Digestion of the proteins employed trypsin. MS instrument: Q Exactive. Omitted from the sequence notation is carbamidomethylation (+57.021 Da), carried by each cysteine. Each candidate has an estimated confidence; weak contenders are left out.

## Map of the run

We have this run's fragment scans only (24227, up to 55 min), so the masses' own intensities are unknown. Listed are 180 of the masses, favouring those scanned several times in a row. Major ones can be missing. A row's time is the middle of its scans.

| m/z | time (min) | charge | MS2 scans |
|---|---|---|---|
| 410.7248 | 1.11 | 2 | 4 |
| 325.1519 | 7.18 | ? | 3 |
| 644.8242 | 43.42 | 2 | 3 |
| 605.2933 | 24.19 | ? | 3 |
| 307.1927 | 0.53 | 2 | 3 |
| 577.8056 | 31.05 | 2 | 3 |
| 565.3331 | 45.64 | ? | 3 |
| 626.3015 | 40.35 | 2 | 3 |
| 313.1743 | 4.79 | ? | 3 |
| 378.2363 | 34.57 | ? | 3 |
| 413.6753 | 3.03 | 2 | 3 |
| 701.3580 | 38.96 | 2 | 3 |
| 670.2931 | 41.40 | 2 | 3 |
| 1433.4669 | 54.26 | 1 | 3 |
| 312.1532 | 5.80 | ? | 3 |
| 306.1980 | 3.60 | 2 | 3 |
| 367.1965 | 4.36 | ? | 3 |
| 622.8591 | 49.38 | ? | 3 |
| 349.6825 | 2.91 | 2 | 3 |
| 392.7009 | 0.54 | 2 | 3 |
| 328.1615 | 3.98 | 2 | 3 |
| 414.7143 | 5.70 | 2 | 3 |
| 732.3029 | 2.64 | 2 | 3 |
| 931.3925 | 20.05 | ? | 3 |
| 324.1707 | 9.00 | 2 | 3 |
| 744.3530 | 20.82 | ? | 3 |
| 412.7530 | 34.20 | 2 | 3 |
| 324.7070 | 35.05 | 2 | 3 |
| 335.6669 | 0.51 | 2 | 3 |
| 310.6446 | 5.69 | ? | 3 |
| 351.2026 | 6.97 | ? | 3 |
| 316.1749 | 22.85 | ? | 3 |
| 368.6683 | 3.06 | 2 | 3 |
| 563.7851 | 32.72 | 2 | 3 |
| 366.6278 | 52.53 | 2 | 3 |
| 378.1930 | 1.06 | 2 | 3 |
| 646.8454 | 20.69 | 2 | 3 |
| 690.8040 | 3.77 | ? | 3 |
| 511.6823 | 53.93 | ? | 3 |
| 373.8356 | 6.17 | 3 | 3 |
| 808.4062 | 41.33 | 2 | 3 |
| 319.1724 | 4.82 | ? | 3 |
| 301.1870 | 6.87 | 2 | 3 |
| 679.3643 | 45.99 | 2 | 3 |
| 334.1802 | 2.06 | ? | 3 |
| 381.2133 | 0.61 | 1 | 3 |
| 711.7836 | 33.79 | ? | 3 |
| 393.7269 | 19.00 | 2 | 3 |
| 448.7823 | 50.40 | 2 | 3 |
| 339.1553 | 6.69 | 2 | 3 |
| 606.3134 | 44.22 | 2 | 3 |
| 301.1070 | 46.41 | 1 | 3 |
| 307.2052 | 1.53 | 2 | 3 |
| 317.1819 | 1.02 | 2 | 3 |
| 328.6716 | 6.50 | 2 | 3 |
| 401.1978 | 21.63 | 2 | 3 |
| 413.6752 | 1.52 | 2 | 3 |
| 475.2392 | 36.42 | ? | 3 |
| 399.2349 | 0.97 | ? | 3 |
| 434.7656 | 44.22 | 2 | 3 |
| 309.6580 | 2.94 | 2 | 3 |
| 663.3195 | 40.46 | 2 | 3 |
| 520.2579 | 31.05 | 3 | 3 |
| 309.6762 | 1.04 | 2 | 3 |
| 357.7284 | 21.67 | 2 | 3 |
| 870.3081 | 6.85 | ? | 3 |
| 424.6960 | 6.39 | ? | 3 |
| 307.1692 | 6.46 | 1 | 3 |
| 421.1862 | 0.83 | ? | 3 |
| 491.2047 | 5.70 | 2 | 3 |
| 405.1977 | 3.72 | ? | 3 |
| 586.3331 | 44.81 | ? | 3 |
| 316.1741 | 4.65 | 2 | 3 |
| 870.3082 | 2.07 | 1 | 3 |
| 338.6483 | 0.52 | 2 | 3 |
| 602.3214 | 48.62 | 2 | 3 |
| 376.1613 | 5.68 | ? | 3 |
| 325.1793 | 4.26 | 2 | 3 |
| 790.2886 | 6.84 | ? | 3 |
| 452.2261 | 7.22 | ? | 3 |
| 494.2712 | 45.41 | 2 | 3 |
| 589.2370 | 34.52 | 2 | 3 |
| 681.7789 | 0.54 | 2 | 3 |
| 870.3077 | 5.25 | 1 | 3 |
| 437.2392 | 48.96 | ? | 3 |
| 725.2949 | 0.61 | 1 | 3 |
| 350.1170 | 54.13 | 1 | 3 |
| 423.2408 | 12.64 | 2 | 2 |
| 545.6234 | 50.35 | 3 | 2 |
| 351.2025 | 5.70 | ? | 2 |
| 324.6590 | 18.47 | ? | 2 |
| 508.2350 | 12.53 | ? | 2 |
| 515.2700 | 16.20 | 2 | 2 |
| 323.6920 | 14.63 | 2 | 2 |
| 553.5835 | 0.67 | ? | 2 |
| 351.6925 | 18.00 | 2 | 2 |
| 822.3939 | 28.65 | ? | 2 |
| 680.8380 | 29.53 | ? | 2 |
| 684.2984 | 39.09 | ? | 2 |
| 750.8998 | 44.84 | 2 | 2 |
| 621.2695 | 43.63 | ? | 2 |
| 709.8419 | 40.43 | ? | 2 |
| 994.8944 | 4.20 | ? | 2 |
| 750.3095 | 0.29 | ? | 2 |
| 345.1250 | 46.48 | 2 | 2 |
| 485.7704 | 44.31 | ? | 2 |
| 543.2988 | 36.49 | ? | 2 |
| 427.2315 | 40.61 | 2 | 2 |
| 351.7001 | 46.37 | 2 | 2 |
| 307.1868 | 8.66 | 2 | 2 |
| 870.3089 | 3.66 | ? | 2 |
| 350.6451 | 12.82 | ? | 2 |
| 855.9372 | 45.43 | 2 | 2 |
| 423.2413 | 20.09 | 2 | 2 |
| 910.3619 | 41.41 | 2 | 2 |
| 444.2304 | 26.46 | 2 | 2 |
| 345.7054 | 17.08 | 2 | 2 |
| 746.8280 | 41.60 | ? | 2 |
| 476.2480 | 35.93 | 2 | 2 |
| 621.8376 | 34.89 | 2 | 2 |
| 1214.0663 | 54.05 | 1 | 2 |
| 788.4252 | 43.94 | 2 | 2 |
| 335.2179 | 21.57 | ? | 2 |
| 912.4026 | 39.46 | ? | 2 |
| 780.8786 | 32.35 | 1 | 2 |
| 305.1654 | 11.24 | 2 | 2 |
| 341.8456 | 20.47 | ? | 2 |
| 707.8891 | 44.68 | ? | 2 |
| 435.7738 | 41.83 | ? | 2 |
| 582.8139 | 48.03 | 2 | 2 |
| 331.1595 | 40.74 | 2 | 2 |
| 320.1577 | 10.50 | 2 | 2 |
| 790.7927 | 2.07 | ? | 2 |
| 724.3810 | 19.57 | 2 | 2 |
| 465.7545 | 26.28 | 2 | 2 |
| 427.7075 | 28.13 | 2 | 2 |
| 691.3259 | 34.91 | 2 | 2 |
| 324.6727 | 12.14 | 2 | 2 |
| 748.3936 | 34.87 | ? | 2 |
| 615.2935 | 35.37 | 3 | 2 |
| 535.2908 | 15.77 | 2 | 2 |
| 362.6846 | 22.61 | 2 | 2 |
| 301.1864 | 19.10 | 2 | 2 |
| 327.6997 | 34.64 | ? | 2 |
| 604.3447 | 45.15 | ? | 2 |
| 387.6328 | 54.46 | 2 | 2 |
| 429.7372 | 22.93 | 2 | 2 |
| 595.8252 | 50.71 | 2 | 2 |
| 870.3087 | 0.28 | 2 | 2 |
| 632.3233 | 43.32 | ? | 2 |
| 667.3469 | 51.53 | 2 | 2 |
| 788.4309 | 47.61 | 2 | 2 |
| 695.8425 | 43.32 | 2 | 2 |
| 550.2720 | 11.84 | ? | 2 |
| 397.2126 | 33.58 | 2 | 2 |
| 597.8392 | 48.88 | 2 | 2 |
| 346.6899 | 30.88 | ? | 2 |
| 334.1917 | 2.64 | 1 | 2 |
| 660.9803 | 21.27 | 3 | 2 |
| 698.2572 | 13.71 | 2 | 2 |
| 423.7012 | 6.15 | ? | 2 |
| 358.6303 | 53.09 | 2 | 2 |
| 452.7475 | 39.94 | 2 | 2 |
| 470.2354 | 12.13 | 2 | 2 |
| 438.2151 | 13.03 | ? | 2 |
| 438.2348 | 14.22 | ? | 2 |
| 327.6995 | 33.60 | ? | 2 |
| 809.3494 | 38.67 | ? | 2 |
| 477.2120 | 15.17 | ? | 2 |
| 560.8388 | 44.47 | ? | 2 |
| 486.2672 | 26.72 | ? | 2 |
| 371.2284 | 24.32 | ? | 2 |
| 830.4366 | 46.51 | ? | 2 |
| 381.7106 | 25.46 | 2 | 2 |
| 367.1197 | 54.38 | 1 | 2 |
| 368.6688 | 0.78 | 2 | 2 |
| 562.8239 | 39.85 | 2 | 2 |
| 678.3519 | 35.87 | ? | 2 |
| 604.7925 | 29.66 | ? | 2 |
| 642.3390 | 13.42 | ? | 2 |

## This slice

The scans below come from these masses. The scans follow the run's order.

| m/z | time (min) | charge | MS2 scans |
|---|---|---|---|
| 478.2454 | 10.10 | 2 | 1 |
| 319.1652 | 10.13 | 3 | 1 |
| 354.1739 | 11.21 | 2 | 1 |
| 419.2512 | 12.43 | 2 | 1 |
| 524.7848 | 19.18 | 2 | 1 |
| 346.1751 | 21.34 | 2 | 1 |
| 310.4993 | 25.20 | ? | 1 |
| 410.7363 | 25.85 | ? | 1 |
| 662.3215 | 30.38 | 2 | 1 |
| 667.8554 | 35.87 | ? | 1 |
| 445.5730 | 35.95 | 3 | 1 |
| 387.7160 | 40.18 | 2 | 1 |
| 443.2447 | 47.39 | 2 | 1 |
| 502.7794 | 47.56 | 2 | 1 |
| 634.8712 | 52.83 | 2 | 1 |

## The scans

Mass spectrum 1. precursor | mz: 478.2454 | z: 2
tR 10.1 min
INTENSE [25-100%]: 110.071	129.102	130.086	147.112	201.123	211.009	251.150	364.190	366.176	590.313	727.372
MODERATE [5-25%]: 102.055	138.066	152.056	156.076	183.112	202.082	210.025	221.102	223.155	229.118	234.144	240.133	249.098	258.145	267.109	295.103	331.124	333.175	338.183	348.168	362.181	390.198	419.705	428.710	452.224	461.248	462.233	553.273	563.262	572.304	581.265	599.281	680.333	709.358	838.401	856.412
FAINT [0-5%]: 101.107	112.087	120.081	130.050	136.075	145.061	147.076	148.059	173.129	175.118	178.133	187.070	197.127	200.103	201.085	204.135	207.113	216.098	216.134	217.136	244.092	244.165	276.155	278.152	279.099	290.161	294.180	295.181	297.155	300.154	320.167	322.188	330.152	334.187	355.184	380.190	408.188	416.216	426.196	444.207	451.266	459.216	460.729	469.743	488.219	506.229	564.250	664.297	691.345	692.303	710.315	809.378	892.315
Top candidate: VEHLSGGEK (0.99)
Explained peaks:
101.107: imm. K
102.055: imm. E
110.071: imm. H
129.102: y1-H2O
130.086: y1-NH3
145.061: int SG
147.112: y1
187.070: int GE
201.123: a2
202.082: int SGG
223.155: int HL-CO
229.118: b2
240.133: b4²⁺
244.092: int GGE
249.098: int EH-H2O
251.150: int HL
258.145: y2-H2O
267.109: int EH
276.155: y2
331.124: int SGGE
333.175: y3
338.183: a3
348.168: b3-H2O
355.184: y7-H2O²⁺
362.181: int EHL-H2O
364.190: y7²⁺
366.176: b3
380.190: int EHL
390.198: y4
419.705: y8-H2O²⁺
428.710: y8²⁺
459.216: y5-H2O
461.248: b4-H2O
572.304: y6-H2O
590.313: y6
680.333: b7
709.358: y7-H2O
727.372: y7
809.378: b8
838.401: y8-H2O
856.412: y8

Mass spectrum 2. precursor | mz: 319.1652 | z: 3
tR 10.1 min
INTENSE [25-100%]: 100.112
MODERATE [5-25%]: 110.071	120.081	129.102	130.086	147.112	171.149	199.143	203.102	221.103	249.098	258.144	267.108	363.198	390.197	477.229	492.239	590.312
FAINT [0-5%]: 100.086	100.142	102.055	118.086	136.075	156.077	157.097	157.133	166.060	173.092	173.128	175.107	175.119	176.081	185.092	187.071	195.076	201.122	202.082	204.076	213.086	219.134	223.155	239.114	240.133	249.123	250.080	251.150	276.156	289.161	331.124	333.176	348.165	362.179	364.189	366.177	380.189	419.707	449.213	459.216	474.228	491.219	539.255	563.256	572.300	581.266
The same neutral mass as scan 1, at another charge and at about the same time. Recurring here: that scan's b3, b4²⁺, y1, y2, y3, y4, y6 and y7²⁺.
Top candidate: VEHLSGGEK (0.99)
Explained peaks:
102.055: imm. E
110.071: imm. H
129.102: y1-H2O
130.086: y1-NH3
147.112: y1
201.122: a2
202.082: int SGG
240.133: b4²⁺
258.144: y2-H2O
276.156: y2
331.124: int SGGE
333.176: y3
348.165: b3-H2O
362.179: int EHL-H2O
364.189: y7²⁺
366.177: b3
380.189: int EHL
390.197: y4
419.707: y8-H2O²⁺
459.216: y5-H2O
477.229: y5
572.300: y6-H2O
590.312: y6

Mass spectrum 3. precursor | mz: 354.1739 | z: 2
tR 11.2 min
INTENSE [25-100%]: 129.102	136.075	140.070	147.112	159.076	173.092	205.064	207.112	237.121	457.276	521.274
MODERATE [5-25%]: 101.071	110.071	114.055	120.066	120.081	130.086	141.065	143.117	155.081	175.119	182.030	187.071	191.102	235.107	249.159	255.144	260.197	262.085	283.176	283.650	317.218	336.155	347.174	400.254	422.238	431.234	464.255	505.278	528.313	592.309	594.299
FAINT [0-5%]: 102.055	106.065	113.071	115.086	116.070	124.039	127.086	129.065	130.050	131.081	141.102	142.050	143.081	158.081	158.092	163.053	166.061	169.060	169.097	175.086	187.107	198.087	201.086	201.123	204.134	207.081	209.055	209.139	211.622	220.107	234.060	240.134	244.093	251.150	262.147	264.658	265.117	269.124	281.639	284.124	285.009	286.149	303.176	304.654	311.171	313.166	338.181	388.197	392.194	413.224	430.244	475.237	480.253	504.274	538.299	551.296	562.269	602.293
Top candidate: DAGM(ox)GLK (0.99)
Explained peaks:
129.102: y1-H2O
130.086: y1-NH3
147.112: y1
159.076: a2
169.060: b2-H2O
187.071: b2
244.093: b3
260.197: y2
262.085: int GM(ox)G
317.218: y3
400.254: y4-CH4SO
457.276: y5-CH4SO
464.255: y4
521.274: y5
528.313: y6-CH4SO
592.309: y6

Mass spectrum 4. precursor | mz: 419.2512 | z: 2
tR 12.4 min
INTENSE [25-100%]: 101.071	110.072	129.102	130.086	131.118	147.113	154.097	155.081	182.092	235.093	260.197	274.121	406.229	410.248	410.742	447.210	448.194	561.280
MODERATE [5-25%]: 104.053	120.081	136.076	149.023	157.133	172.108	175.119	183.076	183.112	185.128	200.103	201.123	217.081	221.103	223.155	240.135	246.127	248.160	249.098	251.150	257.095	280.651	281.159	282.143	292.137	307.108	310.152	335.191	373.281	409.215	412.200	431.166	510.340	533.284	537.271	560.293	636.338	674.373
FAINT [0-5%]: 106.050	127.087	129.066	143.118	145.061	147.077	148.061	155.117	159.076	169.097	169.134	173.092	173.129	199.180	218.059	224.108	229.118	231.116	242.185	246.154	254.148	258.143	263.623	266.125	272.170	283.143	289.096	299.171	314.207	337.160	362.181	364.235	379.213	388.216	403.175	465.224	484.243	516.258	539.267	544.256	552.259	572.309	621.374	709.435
Top candidate: QAQHILK (0.99)
Explained peaks:
101.071: a1
110.072: imm. H
129.102: y1-H2O
130.086: y1-NH3
147.113: y1
172.108: a2
182.092: b2-H2O
183.076: b2-NH3
200.103: b2
223.155: int HI-CO
224.108: b4-H2O²⁺
242.185: y2-H2O
251.150: int HI
260.197: y2
266.125: int QH
280.651: b5-H2O²⁺
310.152: b3-H2O
337.160: int AQH
364.235: int HIL
373.281: y3
410.248: precursor-H2O²⁺
410.742: precursor-NH3²⁺
447.210: b4-H2O
448.194: b4-NH3
465.224: b4
510.340: y4
560.293: b5-H2O
561.280: b5-NH3
621.374: y5-NH3
709.435: y6

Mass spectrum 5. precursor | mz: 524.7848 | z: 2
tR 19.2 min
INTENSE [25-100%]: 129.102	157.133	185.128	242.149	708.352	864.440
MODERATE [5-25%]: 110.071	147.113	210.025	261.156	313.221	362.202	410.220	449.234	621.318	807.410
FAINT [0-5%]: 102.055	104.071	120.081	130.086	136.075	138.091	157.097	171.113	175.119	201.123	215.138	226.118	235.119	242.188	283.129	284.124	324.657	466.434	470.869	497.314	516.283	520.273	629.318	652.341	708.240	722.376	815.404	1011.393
Top candidate: ALGVSTASTNK (0.99)
Explained peaks:
129.102: y1-H2O
130.086: y1-NH3
147.113: y1
157.097: int GV
157.133: a2
171.113: int LG
185.128: b2
242.149: b3
261.156: y2
362.202: y3
449.234: y4
520.273: y5
621.318: y6
708.352: y7
807.410: y8
864.440: y9

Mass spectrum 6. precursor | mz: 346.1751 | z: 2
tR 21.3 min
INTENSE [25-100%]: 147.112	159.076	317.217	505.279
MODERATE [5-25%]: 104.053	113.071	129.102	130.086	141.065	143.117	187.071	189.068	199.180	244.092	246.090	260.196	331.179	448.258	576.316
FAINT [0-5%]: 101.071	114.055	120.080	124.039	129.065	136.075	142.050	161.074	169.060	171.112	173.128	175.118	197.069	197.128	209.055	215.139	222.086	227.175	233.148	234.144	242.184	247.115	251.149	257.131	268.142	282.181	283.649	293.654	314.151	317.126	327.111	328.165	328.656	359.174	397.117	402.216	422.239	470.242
Compared with scan 3, the neutral mass is about 16.00 Da lighter. Shared peaks include that scan's b2, b3, y1, y2 and y3. Moved by the same mass: scan 3's y4 to 448.258, y5 to 505.279, y6 to 576.316.
Top candidate: DAGMGLK (0.99)
Explained peaks:
101.071: int AG-CO
104.053: imm. M
129.065: int AG
129.102: y1-H2O
130.086: y1-NH3
143.117: int GL-CO
147.112: y1
159.076: a2
161.074: int GM-CO
169.060: b2-H2O
171.112: int GL
187.071: b2
189.068: int GM
242.184: y2-H2O
244.092: b3
246.090: int GMG
260.196: y2
317.126: int AGMG
317.217: y3
359.174: int GMGL
448.258: y4
505.279: y5
576.316: y6

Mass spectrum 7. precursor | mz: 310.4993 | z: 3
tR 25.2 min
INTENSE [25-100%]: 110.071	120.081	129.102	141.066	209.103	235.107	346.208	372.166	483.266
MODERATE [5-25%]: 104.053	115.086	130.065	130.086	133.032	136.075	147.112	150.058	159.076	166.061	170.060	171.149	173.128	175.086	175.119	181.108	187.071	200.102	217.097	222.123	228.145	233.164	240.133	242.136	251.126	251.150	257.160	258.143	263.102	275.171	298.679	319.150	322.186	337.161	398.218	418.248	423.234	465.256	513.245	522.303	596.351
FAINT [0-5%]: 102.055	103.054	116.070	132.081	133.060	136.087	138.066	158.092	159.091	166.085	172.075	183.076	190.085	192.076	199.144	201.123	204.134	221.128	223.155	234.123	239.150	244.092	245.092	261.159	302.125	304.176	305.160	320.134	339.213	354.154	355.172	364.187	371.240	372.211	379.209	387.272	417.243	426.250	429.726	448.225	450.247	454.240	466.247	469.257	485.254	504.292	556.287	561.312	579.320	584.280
Top candidate: ADFLHAQK (0.99)
Explained peaks:
110.071: imm. H
120.081: imm. F
129.102: y1-H2O
130.086: y1-NH3
147.112: y1
159.076: a2
187.071: b2
242.136: y4²⁺
257.160: y2-H2O
258.143: y2-NH3
275.171: y2
298.679: y5²⁺
322.186: int LHA
337.161: int HAQ
346.208: y3
372.211: y6²⁺
398.218: int FLH
429.726: y7²⁺
450.247: int LHAQ
465.256: y4-H2O
469.257: int FLHA
483.266: y4
513.245: int DFLH
556.287: a5
579.320: y5-NH3
584.280: b5
596.351: y5

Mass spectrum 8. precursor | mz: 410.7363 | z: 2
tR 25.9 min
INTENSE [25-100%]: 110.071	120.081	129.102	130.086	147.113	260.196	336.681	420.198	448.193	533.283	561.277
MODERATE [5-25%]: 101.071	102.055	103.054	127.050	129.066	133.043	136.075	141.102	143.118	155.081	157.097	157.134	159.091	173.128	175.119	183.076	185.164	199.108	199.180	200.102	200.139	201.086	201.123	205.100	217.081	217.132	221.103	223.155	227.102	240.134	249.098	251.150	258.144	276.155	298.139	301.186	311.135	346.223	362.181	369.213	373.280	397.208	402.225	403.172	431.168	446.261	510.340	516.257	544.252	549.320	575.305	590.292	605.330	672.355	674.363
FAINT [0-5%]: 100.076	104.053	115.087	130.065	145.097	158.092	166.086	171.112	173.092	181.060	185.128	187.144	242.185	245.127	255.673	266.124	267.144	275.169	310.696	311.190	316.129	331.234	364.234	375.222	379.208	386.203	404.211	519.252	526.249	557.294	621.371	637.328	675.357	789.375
Compared with scan 4, this peptide measures about 17.03 Da lighter. Recurring here: that scan's y1, y2, y3 and y4. Moved by the same mass: that scan's b2 to 183.076, b4 to 448.193.
Top candidate: (pyro)-QAQHILK (0.95)
Explained peaks:
101.071: imm. Q
110.071: imm. H
129.102: y1-H2O
130.086: y1-NH3
147.113: y1
155.081: a2
183.076: b2
242.185: y2-H2O
255.673: y4²⁺
260.196: y2
311.135: b3
311.190: y5-NH3²⁺
364.234: int HIL
373.280: y3
379.208: int QHI
402.225: precursor-NH3²⁺
420.198: a4
431.168: b4-NH3
448.193: b4
510.340: y4
533.283: a5
544.252: b5-NH3
561.277: b5
621.371: y5-NH3
674.363: b6

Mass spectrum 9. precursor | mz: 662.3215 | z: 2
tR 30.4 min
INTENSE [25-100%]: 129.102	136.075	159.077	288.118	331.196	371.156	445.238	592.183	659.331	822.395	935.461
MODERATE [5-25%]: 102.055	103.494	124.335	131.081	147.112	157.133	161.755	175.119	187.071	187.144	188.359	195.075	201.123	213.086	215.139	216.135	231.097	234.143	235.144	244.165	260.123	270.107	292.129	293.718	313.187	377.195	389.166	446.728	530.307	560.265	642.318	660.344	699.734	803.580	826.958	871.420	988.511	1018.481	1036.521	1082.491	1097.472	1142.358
Top candidate: TGETIYVDNPSK (0.99)
Explained peaks:
102.055: imm. E
129.102: y1-H2O
131.081: a2
136.075: imm. Y
147.112: y1
159.077: b2
187.071: int GE
187.144: int TI-CO
213.086: int ET-H2O
215.139: int TI
216.135: y2-H2O
231.097: int ET
234.143: y2
260.123: a3
270.107: b3-H2O
288.118: b3
313.187: y3-H2O
331.196: y3
371.156: b4-H2O
389.166: b4
445.238: y4
560.265: y5
659.331: y6
822.395: y7
1036.521: y9

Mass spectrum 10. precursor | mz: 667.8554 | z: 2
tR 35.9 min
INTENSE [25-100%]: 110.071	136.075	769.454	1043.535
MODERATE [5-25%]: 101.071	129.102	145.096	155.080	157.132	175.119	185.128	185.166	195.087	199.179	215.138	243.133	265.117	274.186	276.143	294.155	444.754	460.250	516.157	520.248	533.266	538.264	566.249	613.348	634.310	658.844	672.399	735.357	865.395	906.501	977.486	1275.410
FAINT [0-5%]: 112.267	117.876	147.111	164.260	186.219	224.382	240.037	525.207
Top candidate: ELADHPLVGEVR (0.99)
Explained peaks:
110.071: imm. H
157.132: int LA-CO
175.119: y1
185.128: int LA
215.138: a2
243.133: b2
274.186: y2
444.754: y8-H2O²⁺
460.250: y4
566.249: b5
658.844: precursor-H2O²⁺
672.399: y6
769.454: y7
906.501: y8

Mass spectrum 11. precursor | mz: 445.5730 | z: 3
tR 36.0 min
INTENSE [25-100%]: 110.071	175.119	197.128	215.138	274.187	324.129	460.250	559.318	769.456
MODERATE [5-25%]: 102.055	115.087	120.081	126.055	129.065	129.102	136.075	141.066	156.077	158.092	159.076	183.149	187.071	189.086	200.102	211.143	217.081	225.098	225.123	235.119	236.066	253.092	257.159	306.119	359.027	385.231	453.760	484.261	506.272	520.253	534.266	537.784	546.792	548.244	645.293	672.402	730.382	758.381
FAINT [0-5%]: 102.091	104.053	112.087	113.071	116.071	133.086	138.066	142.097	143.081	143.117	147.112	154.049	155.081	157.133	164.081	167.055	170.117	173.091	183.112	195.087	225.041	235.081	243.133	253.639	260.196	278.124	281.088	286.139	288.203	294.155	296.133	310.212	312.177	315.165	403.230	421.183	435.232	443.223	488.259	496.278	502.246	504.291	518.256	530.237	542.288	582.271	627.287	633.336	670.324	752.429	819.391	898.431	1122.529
Same neutral mass as scan 10, in a different charge state and at about the same time. The peaks in common include scan 10's b2, y1, y2, y4, y6 and y7.
Top candidate: ELADHPLVGEVR (0.99)
Explained peaks:
102.055: a1
110.071: imm. H
112.087: imm. R-NH3
158.092: y1-NH3
159.076: int AD-CO
175.119: y1
183.149: int PL-CO
187.071: int AD
211.143: int PL
215.138: a2
225.098: int DH-CO
225.123: b2-H2O
235.119: int HP
243.133: b2
253.092: int DH
257.159: y2-NH3
274.187: y2
286.139: int VGE
310.212: int PLV
324.129: int ADH
385.231: y7²⁺
403.230: y3
421.183: int ADHP
443.223: y4-NH3
453.760: y8²⁺
460.250: y4
496.278: int PLVGE
537.784: y10-H2O²⁺
542.288: y5-NH3
546.792: y10²⁺
548.244: b5-H2O
559.318: y5
645.293: b6-H2O
672.402: y6
752.429: y7-NH3
758.381: b7-H2O
769.456: y7

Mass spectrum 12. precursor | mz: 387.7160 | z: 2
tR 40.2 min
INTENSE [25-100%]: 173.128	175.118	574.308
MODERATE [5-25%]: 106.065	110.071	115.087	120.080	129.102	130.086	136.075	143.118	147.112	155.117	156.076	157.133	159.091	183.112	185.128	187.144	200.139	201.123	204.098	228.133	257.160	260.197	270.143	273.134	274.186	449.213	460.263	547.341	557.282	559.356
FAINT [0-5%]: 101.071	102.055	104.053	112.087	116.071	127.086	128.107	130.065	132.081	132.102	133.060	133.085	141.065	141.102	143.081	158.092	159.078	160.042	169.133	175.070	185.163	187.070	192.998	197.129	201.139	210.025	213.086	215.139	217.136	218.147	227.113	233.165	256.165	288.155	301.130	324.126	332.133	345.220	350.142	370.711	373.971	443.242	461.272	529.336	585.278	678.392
Top candidate: unknown

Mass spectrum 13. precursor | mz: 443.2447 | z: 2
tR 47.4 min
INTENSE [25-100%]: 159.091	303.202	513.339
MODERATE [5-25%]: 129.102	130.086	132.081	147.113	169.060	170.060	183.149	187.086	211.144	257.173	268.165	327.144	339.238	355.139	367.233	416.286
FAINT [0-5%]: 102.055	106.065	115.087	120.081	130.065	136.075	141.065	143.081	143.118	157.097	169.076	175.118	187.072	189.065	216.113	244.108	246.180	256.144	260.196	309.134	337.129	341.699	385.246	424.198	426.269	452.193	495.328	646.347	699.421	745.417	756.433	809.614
Top candidate: EGWPIGVK (0.99)
Explained peaks:
102.055: a1
129.102: y1-H2O
130.086: y1-NH3
147.113: y1
157.097: int GV
159.091: imm. W
169.060: b2-H2O
183.149: int PI-CO
187.072: b2
211.144: int PI
216.113: int GW-CO
244.108: int GW
246.180: y2
257.173: y5²⁺
268.165: int PIG
303.202: y3
341.699: y6-NH3²⁺
355.139: b3-H2O
367.233: int PIGV
416.286: y4
452.193: b4-H2O
513.339: y5
699.421: y6
756.433: y7

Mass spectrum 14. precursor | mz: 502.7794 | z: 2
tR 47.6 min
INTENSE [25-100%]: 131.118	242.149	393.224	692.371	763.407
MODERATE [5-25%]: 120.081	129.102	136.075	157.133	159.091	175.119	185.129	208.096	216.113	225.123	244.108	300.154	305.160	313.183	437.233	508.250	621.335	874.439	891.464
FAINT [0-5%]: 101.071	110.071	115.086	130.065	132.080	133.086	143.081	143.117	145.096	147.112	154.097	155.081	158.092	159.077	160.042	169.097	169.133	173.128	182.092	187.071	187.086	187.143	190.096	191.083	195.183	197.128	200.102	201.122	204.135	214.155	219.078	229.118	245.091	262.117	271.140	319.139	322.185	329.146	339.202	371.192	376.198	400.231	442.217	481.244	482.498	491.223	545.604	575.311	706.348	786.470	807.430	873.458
Top candidate: IQAALDAFR (0.99)
Explained peaks:
101.071: imm. Q
115.086: int AA-CO
120.081: imm. F
143.081: int AA
157.133: int AL-CO
158.092: y1-NH3
159.077: int DA-CO
175.119: y1
185.129: int AL
187.071: int DA
200.102: int QA
201.122: int LD-CO
214.155: a2
225.123: b2-NH3
229.118: int LD
242.149: b2
271.140: int QAA
300.154: int ALD
305.160: y2-NH3
313.183: b3
322.185: y2
371.192: int AALD
376.198: y3-NH3
393.224: y3
437.233: y8-H2O²⁺
491.223: y4-NH3
508.250: y4
621.335: y5
692.371: y6
763.407: y7
873.458: y8-H2O
874.439: y8-NH3
891.464: y8

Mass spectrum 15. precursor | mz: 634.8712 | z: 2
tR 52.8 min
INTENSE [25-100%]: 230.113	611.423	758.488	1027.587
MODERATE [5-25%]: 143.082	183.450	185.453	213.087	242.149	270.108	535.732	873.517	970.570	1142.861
Top candidate: AAVGPDFPIILR (0.99)
Explained peaks:
143.082: b2
213.087: int PD
242.149: b3
270.108: int GPD
611.423: y5
758.488: y6
873.517: y7
970.570: y8
1027.587: y9

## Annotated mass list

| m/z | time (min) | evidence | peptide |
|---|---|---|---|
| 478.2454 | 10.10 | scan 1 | VEHLSGGEK |
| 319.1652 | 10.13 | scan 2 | VEHLSGGEK |
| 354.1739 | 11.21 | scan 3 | DAGM(ox)GLK |
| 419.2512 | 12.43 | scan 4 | QAQHILK |
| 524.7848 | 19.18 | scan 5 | ALGVSTASTNK |
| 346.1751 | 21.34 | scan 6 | DAGMGLK |
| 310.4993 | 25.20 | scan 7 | ADFLHAQK |
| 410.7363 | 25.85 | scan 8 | (pyro)-QAQHILK |
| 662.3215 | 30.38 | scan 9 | TGETIYVDNPSK |
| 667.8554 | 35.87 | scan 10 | ELADHPLVGEVR |
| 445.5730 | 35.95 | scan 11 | ELADHPLVGEVR |
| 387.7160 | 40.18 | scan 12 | unlabelled |
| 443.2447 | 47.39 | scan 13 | EGWPIGVK |
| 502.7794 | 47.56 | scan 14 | IQAALDAFR |
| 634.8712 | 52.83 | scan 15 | AAVGPDFPIILR |